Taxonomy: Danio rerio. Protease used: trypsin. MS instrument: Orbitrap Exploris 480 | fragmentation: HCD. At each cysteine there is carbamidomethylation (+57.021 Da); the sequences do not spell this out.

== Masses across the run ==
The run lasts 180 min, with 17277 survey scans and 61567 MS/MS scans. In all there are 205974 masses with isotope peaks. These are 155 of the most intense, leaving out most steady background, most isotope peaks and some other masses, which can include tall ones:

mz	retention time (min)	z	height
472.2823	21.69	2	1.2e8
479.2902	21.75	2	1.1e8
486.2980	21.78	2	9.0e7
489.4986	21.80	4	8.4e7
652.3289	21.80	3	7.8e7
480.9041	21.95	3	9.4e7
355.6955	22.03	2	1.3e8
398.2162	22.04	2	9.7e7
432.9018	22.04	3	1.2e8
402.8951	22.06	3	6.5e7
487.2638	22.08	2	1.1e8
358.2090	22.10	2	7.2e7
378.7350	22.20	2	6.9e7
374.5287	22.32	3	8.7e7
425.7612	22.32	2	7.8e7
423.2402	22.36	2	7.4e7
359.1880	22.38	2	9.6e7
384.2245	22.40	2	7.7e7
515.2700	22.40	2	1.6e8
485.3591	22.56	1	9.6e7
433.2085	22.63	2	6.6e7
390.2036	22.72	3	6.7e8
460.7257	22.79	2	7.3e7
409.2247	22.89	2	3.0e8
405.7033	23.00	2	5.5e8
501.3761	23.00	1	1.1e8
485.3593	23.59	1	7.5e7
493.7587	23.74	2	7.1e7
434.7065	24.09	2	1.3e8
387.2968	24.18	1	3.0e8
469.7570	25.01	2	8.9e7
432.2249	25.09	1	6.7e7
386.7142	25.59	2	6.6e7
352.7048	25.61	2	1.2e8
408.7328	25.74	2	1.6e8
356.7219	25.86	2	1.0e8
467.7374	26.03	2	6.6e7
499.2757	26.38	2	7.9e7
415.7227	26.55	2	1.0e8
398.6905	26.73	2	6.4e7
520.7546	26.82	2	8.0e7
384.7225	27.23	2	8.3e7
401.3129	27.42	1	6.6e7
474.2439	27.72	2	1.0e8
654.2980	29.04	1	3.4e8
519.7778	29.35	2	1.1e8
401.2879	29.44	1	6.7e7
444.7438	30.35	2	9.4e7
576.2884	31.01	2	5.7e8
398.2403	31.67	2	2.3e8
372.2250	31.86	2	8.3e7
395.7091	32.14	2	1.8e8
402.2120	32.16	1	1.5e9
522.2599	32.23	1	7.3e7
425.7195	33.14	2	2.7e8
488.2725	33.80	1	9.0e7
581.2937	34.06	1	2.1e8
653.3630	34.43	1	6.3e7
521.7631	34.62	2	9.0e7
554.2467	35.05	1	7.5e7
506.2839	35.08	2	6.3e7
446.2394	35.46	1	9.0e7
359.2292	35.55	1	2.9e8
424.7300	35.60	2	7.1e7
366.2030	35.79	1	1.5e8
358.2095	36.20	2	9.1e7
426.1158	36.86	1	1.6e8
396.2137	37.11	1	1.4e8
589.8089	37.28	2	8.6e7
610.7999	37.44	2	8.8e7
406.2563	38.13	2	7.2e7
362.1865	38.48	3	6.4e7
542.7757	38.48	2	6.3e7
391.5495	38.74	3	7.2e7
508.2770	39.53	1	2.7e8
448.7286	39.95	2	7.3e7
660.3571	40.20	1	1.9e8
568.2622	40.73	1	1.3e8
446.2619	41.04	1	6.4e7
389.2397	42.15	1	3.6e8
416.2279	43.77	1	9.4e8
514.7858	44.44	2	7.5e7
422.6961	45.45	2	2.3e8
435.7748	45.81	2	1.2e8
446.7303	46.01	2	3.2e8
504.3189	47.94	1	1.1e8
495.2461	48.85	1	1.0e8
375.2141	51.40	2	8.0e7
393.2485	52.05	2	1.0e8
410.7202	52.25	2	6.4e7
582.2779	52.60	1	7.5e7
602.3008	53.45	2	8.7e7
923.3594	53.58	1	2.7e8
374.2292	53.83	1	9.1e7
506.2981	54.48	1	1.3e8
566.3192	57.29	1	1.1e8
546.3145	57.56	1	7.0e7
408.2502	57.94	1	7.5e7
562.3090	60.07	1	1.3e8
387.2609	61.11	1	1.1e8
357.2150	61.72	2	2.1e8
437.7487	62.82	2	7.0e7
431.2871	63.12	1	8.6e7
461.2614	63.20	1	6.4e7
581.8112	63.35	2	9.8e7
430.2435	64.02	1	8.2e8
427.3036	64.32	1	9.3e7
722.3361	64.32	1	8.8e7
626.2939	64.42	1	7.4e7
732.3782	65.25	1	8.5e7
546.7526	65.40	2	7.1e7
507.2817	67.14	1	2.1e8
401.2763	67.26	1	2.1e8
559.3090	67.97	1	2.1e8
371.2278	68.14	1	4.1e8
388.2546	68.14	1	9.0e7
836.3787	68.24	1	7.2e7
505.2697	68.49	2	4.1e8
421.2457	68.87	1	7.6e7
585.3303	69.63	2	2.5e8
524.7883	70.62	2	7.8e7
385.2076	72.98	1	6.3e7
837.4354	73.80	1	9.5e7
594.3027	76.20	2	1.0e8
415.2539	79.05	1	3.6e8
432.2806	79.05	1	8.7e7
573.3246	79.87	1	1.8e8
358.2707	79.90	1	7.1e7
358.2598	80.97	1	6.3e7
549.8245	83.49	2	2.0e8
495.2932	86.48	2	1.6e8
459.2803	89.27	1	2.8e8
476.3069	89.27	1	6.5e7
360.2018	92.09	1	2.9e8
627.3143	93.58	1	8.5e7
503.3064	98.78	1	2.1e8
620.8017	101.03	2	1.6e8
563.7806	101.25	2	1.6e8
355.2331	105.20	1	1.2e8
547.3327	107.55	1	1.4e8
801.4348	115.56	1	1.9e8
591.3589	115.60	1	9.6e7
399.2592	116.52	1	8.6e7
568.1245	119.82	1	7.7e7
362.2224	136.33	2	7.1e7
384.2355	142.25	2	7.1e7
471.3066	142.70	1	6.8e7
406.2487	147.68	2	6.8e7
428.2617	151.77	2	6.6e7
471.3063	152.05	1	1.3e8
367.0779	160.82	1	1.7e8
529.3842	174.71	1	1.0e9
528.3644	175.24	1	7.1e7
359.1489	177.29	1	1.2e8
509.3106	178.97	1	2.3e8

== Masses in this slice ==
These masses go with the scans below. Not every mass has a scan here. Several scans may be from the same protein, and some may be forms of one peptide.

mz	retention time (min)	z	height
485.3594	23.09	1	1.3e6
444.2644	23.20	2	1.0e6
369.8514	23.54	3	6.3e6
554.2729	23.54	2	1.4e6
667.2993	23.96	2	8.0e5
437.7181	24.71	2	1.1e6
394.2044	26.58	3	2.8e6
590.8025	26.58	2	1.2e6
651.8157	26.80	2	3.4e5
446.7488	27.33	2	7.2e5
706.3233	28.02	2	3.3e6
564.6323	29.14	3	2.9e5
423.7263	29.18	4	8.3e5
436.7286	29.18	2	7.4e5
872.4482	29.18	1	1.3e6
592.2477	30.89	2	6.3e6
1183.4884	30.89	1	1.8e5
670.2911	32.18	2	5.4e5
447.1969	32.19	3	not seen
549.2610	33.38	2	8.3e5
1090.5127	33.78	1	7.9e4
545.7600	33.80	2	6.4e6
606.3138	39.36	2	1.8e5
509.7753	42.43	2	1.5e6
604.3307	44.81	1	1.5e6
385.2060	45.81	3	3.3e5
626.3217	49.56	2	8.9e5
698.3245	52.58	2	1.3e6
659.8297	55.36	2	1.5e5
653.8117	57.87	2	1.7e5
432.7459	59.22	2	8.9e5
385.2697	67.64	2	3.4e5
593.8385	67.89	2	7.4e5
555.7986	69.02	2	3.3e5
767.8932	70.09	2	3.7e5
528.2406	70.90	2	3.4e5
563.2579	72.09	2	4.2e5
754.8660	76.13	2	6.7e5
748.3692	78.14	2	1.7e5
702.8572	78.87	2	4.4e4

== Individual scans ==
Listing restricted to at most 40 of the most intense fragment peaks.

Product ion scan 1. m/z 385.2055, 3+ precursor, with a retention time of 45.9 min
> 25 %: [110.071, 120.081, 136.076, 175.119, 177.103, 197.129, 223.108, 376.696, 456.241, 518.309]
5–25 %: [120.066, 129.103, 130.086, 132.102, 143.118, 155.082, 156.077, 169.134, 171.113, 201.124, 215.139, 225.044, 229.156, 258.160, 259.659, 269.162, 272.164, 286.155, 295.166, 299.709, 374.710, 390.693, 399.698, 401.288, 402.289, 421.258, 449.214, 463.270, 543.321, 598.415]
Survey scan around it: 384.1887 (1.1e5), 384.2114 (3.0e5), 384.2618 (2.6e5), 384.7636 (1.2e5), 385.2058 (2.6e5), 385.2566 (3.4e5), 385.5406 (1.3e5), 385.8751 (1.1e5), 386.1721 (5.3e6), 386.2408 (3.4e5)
Interpretation: ELYERPPHL
Estimated confidence: highly likely
Marked peaks:
110.071,imm. H
132.102,y1
136.076,imm. Y
215.139,a2
269.162,y2
374.710,y6++
449.214,internal YER
456.241,y7++
463.270,y4

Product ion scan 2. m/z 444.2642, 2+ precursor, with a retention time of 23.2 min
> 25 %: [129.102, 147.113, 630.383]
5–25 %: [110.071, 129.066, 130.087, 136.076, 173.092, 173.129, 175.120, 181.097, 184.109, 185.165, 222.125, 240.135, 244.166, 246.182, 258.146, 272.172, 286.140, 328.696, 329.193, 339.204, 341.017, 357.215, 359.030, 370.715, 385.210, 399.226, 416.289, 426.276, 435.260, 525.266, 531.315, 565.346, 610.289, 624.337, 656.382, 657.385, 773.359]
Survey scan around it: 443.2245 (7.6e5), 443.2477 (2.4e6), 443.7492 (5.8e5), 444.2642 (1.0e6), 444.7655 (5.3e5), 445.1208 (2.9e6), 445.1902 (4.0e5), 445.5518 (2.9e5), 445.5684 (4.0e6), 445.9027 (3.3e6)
Interpretation: EKVDAVVK
Estimated confidence: almost certain
Marked peaks:
129.102,y1-H2O
130.087,y1-NH3
147.113,y1
240.135,b2-H2O
246.182,y2
258.146,b2
286.140,internal VDA
339.204,b3-H2O
357.215,b3
385.210,internal VDAV
416.289,y4
435.260,p-H2O++
525.266,b5-H2O
531.315,y5
624.337,b6-H2O
630.383,y6

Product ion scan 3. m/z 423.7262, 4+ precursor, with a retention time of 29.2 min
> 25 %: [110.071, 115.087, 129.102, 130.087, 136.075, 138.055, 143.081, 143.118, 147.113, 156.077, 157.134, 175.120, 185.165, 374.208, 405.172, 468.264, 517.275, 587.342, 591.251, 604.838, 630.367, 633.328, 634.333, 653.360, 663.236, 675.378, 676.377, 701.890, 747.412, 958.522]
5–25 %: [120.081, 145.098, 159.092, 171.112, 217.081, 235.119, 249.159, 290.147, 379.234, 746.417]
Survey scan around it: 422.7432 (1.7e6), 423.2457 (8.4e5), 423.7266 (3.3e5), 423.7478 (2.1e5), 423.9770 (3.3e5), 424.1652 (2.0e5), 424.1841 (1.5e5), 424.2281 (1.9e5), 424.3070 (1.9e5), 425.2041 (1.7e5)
Interpretation: AAM(ox)PPHIAGDKPLTEK
Estimated confidence: highly likely
Marked peaks:
110.071,imm. H
115.087,a2
129.102,y1-H2O
130.087,y1-NH3
143.081,b2
147.113,y1
468.264,y13+++
517.275,y14+++
587.342,y5
604.838,y11++
653.360,y12++
701.890,y13++
958.522,y9

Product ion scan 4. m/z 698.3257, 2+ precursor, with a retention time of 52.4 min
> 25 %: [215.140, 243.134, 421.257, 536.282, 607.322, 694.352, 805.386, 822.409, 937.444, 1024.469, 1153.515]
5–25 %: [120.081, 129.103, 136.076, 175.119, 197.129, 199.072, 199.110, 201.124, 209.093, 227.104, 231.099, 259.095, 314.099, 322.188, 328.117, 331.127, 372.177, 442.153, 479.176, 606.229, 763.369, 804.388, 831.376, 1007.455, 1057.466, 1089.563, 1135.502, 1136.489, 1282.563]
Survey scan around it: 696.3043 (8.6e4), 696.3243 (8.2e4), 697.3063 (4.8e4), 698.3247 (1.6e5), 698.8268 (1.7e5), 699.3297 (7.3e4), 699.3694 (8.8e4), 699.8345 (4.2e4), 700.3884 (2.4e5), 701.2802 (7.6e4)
Interpretation: LEESDQSADVFR
Estimated confidence: almost certain
Marked peaks:
120.081,imm. F
175.119,y1
215.140,a2
243.134,b2
322.188,y2
331.127,internal SDQ
372.177,b3
421.257,y3
536.282,y4
607.322,y5
694.352,y6
805.386,y7-NH3
822.409,y7
937.444,y8
1024.469,y9
1135.502,y10-H2O
1136.489,y10-NH3
1153.515,y10
1282.563,y11

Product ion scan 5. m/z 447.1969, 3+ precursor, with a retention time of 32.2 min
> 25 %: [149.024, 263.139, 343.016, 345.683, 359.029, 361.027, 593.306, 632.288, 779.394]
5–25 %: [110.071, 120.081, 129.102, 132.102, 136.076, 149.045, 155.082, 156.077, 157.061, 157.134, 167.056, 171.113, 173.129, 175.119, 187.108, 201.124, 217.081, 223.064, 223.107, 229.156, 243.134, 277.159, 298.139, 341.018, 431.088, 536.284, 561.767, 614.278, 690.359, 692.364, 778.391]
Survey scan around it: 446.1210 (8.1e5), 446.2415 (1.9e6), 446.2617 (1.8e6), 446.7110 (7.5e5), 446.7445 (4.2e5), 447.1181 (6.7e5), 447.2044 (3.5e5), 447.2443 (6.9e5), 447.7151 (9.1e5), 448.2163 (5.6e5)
Interpretation: GCGFEHDVAYGK
Estimated confidence: about even
Marked peaks:
110.071,imm. H
120.081,imm. F
129.102,y1-H2O
136.076,imm. Y
187.108,y2-NH3
561.767,y10++

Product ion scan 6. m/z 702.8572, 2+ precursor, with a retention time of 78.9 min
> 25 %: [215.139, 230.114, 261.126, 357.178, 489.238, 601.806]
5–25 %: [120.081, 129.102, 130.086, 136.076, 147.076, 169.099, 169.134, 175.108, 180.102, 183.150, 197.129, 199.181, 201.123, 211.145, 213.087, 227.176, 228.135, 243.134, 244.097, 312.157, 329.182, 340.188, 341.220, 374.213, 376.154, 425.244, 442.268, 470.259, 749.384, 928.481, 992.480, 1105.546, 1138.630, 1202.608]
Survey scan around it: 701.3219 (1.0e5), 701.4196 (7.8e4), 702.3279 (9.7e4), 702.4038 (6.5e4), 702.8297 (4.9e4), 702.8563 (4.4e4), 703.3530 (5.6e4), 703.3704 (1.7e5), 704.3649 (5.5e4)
Interpretation: TTPLENLNDM(ox)LK
Estimated confidence: highly likely
Marked peaks:
129.102,y1-H2O
130.086,y1-NH3
175.108,a2
601.806,y10++
749.384,y6
992.480,y8
1105.546,y9
1202.608,y10

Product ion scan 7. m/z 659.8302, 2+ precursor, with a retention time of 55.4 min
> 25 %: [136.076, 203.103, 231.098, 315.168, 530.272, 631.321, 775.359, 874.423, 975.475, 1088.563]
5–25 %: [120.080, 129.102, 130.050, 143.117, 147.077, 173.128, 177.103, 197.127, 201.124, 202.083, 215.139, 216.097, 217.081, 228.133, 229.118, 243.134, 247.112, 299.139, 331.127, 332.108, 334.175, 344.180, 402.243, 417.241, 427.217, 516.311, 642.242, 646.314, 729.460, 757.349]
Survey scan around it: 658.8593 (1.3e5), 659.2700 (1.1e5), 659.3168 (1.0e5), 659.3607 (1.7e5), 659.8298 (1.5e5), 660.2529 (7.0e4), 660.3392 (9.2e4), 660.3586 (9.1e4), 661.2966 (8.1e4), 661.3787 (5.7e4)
Interpretation: TELTVEEDGGLR
Estimated confidence: almost certain
Marked peaks:
173.128,internal TV-CO
197.127,internal LT-H2O
201.124,internal TV
203.103,a2
215.139,internal LT
228.133,internal GGL
229.118,internal VE
231.098,b2
243.134,internal EL
344.180,b3
402.243,y4
427.217,b4-H2O
646.314,y6
757.349,y7-H2O
775.359,y7
874.423,y8
975.475,y9
1088.563,y10

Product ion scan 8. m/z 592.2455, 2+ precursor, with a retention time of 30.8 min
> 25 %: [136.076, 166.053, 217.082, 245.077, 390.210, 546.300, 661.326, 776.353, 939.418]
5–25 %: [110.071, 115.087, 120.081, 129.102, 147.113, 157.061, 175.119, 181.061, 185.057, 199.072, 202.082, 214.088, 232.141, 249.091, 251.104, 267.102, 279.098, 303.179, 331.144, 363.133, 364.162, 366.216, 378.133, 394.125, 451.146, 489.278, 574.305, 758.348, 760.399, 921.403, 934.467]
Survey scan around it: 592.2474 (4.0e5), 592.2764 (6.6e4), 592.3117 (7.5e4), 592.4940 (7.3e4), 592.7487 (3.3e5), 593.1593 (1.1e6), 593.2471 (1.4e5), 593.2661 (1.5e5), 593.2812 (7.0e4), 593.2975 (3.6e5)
Interpretation: DEYDDGVSAGR
Estimated confidence: almost certain
Marked peaks:
136.076,imm. Y
175.119,y1
217.082,a2
232.141,y2
245.077,b2
251.104,internal YD-CO
279.098,internal YD
303.179,y3
390.210,y4
394.125,internal YDD
451.146,internal YDDG
489.278,y5
546.300,y6
661.326,y7
758.348,y8-H2O
776.353,y8
921.403,y9-H2O
939.418,y9

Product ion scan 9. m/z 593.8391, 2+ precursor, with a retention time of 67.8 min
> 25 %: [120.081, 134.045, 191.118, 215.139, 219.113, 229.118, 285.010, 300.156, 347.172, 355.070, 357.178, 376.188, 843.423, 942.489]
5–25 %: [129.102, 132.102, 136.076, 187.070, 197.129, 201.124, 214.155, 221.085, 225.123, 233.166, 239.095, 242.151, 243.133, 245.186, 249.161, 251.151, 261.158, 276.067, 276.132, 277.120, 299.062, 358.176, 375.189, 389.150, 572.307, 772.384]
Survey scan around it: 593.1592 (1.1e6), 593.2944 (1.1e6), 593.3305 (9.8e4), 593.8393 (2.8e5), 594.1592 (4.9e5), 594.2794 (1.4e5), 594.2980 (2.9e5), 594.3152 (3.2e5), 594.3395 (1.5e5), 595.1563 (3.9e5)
Interpretation: KTLEGQDAVII
Estimated confidence: highly likely
Marked peaks:
132.102,y1
245.186,y2
772.384,b7
843.423,b8
942.489,b9

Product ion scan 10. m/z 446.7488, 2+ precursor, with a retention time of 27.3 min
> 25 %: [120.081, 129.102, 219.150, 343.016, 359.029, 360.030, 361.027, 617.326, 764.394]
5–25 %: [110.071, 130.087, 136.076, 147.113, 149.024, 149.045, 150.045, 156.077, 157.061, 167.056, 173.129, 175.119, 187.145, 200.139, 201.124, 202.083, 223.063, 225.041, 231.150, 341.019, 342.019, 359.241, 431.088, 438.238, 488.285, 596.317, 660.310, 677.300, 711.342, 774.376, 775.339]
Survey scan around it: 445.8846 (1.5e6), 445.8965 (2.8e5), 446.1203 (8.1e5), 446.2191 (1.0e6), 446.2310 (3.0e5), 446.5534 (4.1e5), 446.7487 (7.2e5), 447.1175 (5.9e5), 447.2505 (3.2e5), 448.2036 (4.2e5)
Interpretation: KFEEALR
Estimated confidence: almost certain
Marked peaks:
120.081,imm. F
175.119,y1
359.241,y3
438.238,p-NH3++
488.285,y4
617.326,y5
764.394,y6

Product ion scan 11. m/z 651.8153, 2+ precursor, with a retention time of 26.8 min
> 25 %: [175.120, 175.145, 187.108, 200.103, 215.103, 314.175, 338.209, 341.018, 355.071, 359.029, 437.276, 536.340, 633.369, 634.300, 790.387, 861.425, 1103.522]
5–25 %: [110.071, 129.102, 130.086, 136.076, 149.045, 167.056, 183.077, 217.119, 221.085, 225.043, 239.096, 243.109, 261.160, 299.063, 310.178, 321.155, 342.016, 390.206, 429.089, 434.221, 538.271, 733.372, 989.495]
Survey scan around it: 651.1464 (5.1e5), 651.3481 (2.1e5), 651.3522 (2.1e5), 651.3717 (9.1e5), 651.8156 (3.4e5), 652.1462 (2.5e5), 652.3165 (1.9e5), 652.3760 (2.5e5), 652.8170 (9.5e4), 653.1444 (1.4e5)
Interpretation: AQNQAGVAECVR
Estimated confidence: almost certain
Marked peaks:
175.120,y1
183.077,b2-NH3
200.103,b2
434.221,y3
634.300,y5
733.372,y6
790.387,y7
861.425,y8
989.495,y9
1103.522,y10

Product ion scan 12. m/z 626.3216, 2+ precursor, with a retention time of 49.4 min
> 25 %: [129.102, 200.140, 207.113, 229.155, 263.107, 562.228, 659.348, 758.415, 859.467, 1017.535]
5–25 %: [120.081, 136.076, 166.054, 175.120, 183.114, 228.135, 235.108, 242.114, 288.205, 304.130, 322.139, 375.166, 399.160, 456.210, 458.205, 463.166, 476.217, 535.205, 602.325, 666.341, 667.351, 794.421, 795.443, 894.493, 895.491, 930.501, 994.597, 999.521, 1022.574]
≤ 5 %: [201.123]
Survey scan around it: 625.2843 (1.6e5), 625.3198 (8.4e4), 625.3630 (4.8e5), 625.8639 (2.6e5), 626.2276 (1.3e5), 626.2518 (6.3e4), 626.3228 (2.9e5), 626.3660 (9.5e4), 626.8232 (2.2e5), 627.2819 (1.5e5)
Interpretation: SFSATVGGQEIR
Estimated confidence: almost certain
Marked peaks:
120.081,imm. F
175.120,y1
183.114,internal TV-H2O
201.123,internal TV
207.113,a2
235.108,b2
288.205,y2
304.130,b3-H2O
322.139,b3
375.166,b4-H2O
476.217,b5-H2O
602.325,y5
659.348,y6
758.415,y7
859.467,y8
930.501,y9
999.521,y10-H2O
1017.535,y10

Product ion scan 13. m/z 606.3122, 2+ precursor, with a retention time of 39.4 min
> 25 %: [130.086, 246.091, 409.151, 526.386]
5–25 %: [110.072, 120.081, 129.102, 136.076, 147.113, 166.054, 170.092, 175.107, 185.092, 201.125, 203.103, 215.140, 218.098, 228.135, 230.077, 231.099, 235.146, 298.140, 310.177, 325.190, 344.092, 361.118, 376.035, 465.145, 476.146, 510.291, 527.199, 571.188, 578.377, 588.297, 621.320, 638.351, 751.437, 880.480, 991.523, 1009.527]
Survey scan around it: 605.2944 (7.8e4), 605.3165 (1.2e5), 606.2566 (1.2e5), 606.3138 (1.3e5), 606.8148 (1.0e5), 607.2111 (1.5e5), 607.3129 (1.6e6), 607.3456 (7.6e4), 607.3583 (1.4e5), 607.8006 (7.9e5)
Interpretation: TTEEIQTVYK
Estimated confidence: almost certain
Marked peaks:
129.102,y1-H2O
130.086,y1-NH3
136.076,imm. Y
147.113,y1
175.107,a2
185.092,b2-H2O
203.103,b2
310.177,y2
510.291,y4
621.320,y5-NH3
638.351,y5
751.437,y6
880.480,y7
1009.527,y8

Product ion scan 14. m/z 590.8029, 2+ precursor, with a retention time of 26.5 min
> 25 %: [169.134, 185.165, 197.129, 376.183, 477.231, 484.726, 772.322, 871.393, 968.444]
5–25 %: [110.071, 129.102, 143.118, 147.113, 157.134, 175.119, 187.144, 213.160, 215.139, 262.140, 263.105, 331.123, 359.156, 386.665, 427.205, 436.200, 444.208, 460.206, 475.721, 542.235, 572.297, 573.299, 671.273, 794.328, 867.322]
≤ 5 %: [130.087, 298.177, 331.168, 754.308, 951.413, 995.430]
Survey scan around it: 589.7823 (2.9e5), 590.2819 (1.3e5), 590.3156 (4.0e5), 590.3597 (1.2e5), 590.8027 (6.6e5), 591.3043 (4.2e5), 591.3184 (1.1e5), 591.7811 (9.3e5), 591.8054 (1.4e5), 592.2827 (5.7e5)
Interpretation: LVPVTEDHDR
Estimated confidence: almost certain
Marked peaks:
110.071,imm. H
169.134,internal VP-CO
175.119,y1
185.165,a2
197.129,internal VP
213.160,b2
298.177,internal PVT
386.665,y6++
427.205,y3
436.200,y7++
475.721,y8-H2O++
484.726,y8++
542.235,y4
671.273,y5
754.308,y6-H2O
772.322,y6
871.393,y7
951.413,y8-NH3
968.444,y8

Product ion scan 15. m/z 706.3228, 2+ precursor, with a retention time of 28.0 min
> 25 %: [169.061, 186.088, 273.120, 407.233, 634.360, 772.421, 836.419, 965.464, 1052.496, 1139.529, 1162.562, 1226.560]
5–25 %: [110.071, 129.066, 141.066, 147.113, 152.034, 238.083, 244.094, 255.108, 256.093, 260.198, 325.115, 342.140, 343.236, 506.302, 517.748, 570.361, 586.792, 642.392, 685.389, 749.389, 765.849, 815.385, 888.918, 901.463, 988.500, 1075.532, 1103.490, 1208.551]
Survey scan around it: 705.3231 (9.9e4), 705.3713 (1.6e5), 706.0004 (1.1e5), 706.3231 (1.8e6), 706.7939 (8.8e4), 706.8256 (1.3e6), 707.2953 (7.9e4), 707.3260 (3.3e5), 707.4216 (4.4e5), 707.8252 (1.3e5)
Interpretation: GQSSSESDGAVM(ox)IK
Estimated confidence: almost certain
Marked peaks:
129.066,internal GA
147.113,y1
169.061,b2-NH3
186.088,b2
244.094,internal DGA
255.108,b3-H2O
256.093,b3-NH3
260.198,y2
273.120,b3
342.140,b4-H2O
343.236,y3-CH4SO
407.233,y3
506.302,y4
517.748,y10-H2O++
570.361,y6-CH4SO
634.360,y6
685.389,y7-CH4SO
749.389,y7
772.421,y8-CH4SO
836.419,y8
901.463,y9-CH4SO
965.464,y9
988.500,y10-CH4SO
1052.496,y10
1075.532,y11-CH4SO
1139.529,y11
1162.562,y12-CH4SO
1208.551,y12-H2O
1226.560,y12

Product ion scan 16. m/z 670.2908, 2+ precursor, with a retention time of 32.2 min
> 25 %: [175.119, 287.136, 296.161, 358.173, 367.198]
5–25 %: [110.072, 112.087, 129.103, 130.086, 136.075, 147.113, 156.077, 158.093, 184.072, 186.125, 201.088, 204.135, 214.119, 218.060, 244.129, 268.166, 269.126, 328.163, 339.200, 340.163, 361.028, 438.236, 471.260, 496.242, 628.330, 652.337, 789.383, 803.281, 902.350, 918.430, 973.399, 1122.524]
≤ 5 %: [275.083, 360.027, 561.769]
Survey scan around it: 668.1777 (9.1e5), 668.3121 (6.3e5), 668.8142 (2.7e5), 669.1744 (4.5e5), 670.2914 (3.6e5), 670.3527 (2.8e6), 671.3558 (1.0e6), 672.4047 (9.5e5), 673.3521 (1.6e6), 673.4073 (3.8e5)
Interpretation: GCGFEHDVAYGK
Estimated confidence: almost certain
Marked peaks:
110.072,imm. H
129.103,y1-H2O
130.086,y1-NH3
136.075,imm. Y
147.113,y1
186.125,y2-H2O
204.135,y2
218.060,b2
275.083,b3
367.198,y3
438.236,y4
561.769,y10++
652.337,y6
789.383,y7
803.281,b7
902.350,b8
918.430,y8
1122.524,y10

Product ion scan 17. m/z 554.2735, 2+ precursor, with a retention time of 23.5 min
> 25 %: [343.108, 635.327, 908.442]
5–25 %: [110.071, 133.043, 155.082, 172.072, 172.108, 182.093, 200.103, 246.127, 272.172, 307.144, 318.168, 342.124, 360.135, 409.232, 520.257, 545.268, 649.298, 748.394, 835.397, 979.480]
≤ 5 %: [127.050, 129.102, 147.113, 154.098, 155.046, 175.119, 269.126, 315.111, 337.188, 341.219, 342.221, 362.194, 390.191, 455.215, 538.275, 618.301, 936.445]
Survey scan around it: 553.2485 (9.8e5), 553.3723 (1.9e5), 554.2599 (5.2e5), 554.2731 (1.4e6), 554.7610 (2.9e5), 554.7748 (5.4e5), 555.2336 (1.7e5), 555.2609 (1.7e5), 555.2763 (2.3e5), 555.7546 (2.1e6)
Interpretation: QACIPEHPR
Estimated confidence: almost certain
Marked peaks:
110.071,imm. H
133.043,imm. C(cam)
172.108,a2
175.119,y1
182.093,b2-H2O
200.103,b2
272.172,y2
318.168,y5++
342.124,b3-H2O
343.108,b3-NH3
360.135,b3
409.232,y3
538.275,y4
545.268,p-H2O++
618.301,y5-NH3
635.327,y5
908.442,y7
979.480,y8

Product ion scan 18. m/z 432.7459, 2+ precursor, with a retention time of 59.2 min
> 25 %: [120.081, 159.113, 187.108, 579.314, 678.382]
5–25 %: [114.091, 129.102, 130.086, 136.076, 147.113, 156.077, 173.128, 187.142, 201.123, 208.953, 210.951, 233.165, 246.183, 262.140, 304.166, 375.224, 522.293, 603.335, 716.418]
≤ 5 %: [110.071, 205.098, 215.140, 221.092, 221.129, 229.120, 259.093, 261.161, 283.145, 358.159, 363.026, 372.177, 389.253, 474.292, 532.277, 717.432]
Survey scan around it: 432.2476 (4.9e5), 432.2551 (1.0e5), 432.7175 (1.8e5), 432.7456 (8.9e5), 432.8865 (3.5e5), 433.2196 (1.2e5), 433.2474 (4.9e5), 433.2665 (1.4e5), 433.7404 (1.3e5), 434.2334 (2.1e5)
Interpretation: SVVGFIDK
Estimated confidence: almost certain
Marked peaks:
120.081,imm. F
129.102,y1-H2O
130.086,y1-NH3
147.113,y1
159.113,a2
187.108,b2
201.123,internal ID-CO
205.098,internal GF
229.120,internal ID
233.165,internal FI-CO
261.161,internal FI
262.140,y2
304.166,internal VGF
375.224,y3
522.293,y4
579.314,y5
678.382,y6

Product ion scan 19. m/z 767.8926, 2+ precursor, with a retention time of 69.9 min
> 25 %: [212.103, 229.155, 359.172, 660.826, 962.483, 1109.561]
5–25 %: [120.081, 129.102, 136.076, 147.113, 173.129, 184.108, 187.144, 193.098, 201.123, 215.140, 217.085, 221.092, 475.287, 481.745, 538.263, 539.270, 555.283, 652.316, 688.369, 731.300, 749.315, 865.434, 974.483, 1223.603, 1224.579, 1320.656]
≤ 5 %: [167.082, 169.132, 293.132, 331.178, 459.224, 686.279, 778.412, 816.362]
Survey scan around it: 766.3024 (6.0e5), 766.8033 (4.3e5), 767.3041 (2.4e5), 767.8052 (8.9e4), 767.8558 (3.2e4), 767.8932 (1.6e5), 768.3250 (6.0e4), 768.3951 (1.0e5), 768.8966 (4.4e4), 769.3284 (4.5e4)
Interpretation: TLPNFPSSSESQLK
Estimated confidence: almost certain
Marked peaks:
120.081,imm. F
129.102,y1-H2O
147.113,y1
184.108,internal PN-CO
187.144,a2
212.103,internal PN
215.140,b2
217.085,internal SE
359.172,internal PNF
475.287,y4
481.745,y9++
555.283,y10++
652.316,y12-NH3++
660.826,y12++
865.434,y8
962.483,y9
1109.561,y10
1223.603,y11
1320.656,y12

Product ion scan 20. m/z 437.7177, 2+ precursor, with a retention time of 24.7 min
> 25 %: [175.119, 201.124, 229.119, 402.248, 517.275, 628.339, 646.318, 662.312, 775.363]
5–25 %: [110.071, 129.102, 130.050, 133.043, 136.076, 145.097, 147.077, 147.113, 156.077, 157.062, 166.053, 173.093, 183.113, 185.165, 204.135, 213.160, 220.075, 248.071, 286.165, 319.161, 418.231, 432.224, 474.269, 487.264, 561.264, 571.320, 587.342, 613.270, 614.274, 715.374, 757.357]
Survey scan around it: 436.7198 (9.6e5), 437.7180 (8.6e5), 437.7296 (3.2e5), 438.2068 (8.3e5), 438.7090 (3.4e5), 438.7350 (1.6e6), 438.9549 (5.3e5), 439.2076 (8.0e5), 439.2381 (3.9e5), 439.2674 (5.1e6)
Against scan 7, the neutral mass is about 444.23 Da lighter. Recurring here: scan 7's y4, y6 and y7.
Interpretation: VEEDGGLR
Estimated confidence: almost certain
Marked peaks:
175.119,y1
201.124,a2
229.119,b2
402.248,y4
517.275,y5
646.318,y6
757.357,y7-H2O
775.363,y7

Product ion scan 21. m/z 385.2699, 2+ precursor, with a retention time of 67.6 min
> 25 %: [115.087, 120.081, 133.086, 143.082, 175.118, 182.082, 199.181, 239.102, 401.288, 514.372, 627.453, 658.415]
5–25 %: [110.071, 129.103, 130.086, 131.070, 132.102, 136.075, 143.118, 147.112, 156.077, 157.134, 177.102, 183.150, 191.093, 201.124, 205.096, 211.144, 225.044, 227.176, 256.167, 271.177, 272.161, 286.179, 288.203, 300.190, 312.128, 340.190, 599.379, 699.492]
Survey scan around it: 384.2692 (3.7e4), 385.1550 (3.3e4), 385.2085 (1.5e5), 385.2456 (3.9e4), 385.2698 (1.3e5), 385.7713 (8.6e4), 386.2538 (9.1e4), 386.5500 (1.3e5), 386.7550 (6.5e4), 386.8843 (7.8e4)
Interpretation: AALIIIR
Estimated confidence: highly likely
Marked peaks:
115.087,a2
143.082,b2
175.118,y1
256.167,b3
271.177,y2-NH3
288.203,y2
401.288,y3
514.372,y4
627.453,y5

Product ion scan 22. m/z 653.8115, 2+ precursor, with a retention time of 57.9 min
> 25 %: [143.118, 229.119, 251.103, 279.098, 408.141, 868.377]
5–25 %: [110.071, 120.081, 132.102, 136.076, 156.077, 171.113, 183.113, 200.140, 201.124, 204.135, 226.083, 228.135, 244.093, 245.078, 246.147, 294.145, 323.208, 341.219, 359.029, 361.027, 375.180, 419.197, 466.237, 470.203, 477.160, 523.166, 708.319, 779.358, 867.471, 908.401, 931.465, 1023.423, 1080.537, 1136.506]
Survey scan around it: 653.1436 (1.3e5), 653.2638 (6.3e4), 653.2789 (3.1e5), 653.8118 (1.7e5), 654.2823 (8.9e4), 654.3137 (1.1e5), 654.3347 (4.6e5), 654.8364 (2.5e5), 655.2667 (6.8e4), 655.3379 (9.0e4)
Interpretation: AVLDEACMNVGK
Estimated confidence: almost certain
Marked peaks:
143.118,a2
171.113,b2
204.135,y2
708.319,y6
779.358,y7
908.401,y8
1023.423,y9
1136.506,y10

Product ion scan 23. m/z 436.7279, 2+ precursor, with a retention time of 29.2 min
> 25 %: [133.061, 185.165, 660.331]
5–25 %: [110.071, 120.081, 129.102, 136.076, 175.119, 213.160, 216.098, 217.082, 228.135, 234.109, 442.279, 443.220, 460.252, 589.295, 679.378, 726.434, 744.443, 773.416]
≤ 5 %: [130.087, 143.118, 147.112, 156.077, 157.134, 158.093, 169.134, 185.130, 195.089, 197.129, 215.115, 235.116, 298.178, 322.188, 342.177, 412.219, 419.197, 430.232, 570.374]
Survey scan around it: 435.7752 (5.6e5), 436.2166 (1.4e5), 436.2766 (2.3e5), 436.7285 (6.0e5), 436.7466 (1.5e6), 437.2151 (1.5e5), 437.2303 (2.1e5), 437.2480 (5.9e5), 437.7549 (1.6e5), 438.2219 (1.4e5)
Interpretation: LNNTPVTN
Estimated confidence: almost certain
Marked peaks:
133.061,y1
216.098,y2-H2O
217.082,y2-NH3
228.135,b2
234.109,y2
342.177,b3
412.219,y4-H2O
430.232,y4
443.220,b4

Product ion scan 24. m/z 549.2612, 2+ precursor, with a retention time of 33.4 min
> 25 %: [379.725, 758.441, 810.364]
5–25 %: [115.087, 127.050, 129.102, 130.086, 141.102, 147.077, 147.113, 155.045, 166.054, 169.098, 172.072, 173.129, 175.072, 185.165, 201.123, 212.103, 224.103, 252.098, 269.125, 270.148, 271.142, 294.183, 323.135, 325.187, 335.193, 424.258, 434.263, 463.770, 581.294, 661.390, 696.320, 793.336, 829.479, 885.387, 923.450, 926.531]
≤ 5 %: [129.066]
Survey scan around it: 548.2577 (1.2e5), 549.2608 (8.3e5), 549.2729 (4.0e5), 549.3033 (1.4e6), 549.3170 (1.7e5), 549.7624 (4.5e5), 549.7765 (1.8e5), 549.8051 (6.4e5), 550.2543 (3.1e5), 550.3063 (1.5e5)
Interpretation: SSINDSAEFK
Estimated confidence: almost certain
Marked peaks:
129.102,y1-H2O
130.086,y1-NH3
147.077,a2
147.113,y1
175.072,b2
270.148,b3-H2O
294.183,y2
581.294,y5
696.320,y6
793.336,y7-NH3
810.364,y7
923.450,y8

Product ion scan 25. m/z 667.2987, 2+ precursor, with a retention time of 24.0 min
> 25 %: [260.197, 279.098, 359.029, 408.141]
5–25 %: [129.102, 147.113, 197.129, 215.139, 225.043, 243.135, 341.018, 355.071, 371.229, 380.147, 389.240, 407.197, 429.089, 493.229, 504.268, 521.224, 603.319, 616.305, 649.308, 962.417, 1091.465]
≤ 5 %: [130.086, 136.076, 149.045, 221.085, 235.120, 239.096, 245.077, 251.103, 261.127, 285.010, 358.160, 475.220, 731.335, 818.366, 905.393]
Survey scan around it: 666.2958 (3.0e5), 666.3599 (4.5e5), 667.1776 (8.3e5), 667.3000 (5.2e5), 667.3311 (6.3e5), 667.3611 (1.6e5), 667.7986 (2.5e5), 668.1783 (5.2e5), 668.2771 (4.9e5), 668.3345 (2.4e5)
Interpretation: ELEGSSDPEQSR
Estimated confidence: highly likely
Marked peaks:
215.139,a2
243.135,b2
616.305,y5
731.335,y6
818.366,y7
905.393,y8
962.417,y9
1091.465,y10

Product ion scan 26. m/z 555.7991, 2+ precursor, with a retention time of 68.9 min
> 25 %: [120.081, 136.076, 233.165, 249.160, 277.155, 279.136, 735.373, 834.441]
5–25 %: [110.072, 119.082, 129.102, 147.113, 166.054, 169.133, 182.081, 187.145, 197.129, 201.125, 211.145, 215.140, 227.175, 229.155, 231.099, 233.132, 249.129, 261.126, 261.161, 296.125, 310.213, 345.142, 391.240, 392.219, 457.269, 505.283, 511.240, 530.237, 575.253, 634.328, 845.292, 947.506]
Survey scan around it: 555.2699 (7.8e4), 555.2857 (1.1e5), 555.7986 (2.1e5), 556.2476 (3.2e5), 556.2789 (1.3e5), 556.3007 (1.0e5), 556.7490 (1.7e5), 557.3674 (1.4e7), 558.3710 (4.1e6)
Interpretation: YIVTENMLK
Estimated confidence: almost certain
Marked peaks:
129.102,y1-H2O
136.076,imm. Y
147.113,y1
201.125,internal VT
231.099,internal TE
249.160,a2
277.155,b2
345.142,internal TEN
391.240,y3
505.283,y4
634.328,y5
735.373,y6
834.441,y7

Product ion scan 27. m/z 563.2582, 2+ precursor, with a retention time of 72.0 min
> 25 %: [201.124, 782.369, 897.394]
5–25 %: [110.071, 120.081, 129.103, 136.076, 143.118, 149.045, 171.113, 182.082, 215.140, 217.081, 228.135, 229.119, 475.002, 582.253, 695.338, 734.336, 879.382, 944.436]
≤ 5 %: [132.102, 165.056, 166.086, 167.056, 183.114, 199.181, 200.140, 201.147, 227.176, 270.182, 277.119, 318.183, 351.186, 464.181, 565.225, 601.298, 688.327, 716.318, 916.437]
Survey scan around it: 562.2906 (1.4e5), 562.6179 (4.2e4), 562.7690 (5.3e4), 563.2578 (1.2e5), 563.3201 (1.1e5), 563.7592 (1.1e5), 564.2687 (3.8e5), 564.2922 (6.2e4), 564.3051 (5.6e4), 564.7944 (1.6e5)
Interpretation: DLDSIRDEY
Estimated confidence: almost certain
Marked peaks:
136.076,imm. Y
182.082,y1
201.124,a2
229.119,b2
565.225,y4-NH3
582.253,y4
695.338,y5
782.369,y6
879.382,y7-H2O
897.394,y7
916.437,a8
944.436,b8

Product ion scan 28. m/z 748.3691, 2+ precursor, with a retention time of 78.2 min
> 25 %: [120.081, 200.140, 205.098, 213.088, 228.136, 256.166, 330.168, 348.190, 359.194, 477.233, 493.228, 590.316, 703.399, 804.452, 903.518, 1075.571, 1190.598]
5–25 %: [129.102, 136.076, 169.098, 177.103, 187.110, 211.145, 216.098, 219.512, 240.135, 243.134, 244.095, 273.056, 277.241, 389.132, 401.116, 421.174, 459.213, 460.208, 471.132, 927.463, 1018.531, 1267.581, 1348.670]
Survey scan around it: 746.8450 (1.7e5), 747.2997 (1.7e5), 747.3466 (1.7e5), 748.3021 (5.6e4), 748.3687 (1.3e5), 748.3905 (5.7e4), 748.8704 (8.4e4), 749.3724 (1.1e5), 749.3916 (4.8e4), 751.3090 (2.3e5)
Interpretation: FGTDGDVTLIENSK
Estimated confidence: almost certain
Marked peaks:
120.081,imm. F
129.102,y1-H2O
177.103,a2
205.098,b2
216.098,internal EN-CO
243.134,internal IE
244.095,internal EN
348.190,y3
389.132,internal TDGD
421.174,b4
460.208,y4-NH3
477.233,y4
590.316,y5
703.399,y6
804.452,y7
903.518,y8
1075.571,y10
1190.598,y11
1348.670,y13

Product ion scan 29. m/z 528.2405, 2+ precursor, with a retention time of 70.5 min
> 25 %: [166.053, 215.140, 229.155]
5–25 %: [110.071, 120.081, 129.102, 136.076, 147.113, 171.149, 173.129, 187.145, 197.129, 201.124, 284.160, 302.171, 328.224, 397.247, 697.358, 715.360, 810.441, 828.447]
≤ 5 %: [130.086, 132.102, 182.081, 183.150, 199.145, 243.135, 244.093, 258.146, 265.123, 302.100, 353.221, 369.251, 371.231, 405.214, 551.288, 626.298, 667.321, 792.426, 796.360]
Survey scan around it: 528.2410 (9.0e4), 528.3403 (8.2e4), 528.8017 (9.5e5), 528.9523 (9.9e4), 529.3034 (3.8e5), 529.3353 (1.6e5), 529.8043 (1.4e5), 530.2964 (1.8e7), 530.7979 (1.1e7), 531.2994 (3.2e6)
Interpretation: no reliable match

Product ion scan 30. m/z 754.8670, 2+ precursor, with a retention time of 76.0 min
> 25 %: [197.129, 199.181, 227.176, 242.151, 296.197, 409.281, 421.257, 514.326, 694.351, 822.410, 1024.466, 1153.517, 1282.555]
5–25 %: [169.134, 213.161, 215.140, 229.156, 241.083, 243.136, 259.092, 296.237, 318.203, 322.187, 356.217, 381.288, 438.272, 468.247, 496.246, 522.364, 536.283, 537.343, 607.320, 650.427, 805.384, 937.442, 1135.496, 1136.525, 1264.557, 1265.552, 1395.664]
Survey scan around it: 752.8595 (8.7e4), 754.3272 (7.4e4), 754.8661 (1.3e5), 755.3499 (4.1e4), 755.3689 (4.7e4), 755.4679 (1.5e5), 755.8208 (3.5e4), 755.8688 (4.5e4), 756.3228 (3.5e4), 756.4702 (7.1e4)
Relative to scan 4, this peptide measures about 113.08 Da heavier. Recurring here: that scan's y4, y5, y6, y7, y8, y9, y10 and y11. Shifted by that mass: that scan's b2 to 356.217 (b3 here).
Interpretation: LLEESDQSADVFR
Estimated confidence: almost certain
Marked peaks:
199.181,a2
215.140,internal LE-CO
227.176,b2
241.083,internal EE-H2O
243.136,internal LE
259.092,internal EE
322.187,y2
356.217,b3
421.257,y3
536.283,y4
607.320,y5
694.351,y6
805.384,y7-NH3
822.410,y7
937.442,y8
1024.466,y9
1135.496,y10-H2O
1153.517,y10
1264.557,y11-H2O
1265.552,y11-H2O 13C
1282.555,y11

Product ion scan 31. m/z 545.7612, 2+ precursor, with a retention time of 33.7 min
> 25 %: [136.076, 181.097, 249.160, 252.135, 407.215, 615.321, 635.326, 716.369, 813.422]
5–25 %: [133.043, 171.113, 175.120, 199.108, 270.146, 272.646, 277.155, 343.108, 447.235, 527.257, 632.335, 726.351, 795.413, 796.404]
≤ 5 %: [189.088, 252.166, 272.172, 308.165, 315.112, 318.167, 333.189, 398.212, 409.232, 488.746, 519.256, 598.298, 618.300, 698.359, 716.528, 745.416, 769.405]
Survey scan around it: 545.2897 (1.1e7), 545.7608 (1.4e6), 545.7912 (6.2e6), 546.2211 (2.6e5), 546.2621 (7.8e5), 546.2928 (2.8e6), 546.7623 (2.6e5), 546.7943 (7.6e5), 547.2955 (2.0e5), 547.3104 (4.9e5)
Relative to scan 17, the neutral mass is about 17.02 Da lighter. The peaks in common include that scan's y1, y2, y3, y5 and y5++. Shifted by that mass: that scan's b3 to 343.108.
Interpretation: (pyro)-QACIPEHPR
Estimated confidence: highly likely
Marked peaks:
133.043,imm. C(cam)
175.120,y1
272.172,y2
315.112,a3
318.167,y5++
343.108,b3
409.232,y3
618.300,y5-NH3
635.326,y5

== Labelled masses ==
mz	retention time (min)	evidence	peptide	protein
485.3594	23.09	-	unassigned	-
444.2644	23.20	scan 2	EKVDAVVK	dspa
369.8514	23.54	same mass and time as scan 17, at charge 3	QACIPEHPR	vwa5a
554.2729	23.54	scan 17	QACIPEHPR	vwa5a
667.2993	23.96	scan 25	ELEGSSDPEQSR	dspa
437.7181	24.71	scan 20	VEEDGGLR	vwa5a
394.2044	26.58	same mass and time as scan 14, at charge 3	LVPVTEDHDR	blvrb
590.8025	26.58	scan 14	LVPVTEDHDR	blvrb
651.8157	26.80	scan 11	AQNQAGVAECVR	vwa5a
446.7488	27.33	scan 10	KFEEALR	myo1d
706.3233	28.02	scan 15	GQSSSESDGAVM(ox)IK	vwa5a
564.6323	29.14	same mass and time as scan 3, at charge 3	AAM(ox)PPHIAGDKPLTEK	blvrb
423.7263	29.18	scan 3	AAM(ox)PPHIAGDKPLTEK	blvrb
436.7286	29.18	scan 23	LNNTPVTN	vwa5a
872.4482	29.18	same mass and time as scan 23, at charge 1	LNNTPVTN	vwa5a
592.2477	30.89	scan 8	DEYDDGVSAGR	vwa5a
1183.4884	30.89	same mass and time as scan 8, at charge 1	DEYDDGVSAGR	vwa5a
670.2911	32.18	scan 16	GCGFEHDVAYGK	myo1d
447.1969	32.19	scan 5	GCGFEHDVAYGK (uncertain)	myo1d, if the peptide is right
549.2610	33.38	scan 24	SSINDSAEFK	myo1d
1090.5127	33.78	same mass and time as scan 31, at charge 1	(pyro)-QACIPEHPR	vwa5a
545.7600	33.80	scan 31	(pyro)-QACIPEHPR	vwa5a
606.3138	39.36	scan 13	TTEEIQTVYK	myo1d
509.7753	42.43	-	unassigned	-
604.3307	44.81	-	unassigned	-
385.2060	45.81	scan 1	ELYERPPHL	myo1d
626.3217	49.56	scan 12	SFSATVGGQEIR	vwa5a
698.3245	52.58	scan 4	LEESDQSADVFR	vwa5a
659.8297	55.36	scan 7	TELTVEEDGGLR	vwa5a
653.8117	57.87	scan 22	AVLDEACMNVGK	myo1d
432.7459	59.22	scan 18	SVVGFIDK	myo1d
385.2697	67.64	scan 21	AALIIIR	myo1d
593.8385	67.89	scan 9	KTLEGQDAVII	blvrb
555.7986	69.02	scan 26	YIVTENMLK	blvrb
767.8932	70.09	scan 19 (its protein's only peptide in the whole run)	TLPNFPSSSESQLK	slc15a1a (rests on one peptide)
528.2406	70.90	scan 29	unassigned	-
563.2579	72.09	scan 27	DLDSIRDEY	dspa
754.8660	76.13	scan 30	LLEESDQSADVFR	vwa5a
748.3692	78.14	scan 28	FGTDGDVTLIENSK	myo1d
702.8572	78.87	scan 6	TTPLENLNDM(ox)LK	dspa

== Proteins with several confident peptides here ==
- Scans 1, 10, 13, 16, 18, 21, 22, 24 and 28: 9 peptides of Unconventional myosin-Id (myo1d, E7F9L8). These scans cover residues 70-78, 239-248, 260-269, 282-295, 454-465, 515-522, 665-676, 723-729 and 771-777 of its 1004 residues. Scan 5 may belong here too.
- Scans 2, 6, 25 and 27: 4 peptides of Desmoplakin-A (dspa, A0A8M2BID5). These scans cover residues 423-434, 749-757, 767-778 and 980-987 of its 2059 residues.
- Scans 3, 9, 14 and 26: 4 peptides of Flavin reductase (NADPH) (blvrb, A0A8M1N0W6). These scans cover residues 64-74, 126-135 and 149-173 of its 207 residues.
- Scans 4, 7, 8, 11, 12, 15, 17, 20, 23, 30 and 31: 10 peptides of Zgc:92481 (vwa5a, Q66HV5). These scans cover residues 63-74, 85-95, 99-111, 131-142, 376-384, 502-515, 518-525 and 776-787 of its 804 residues.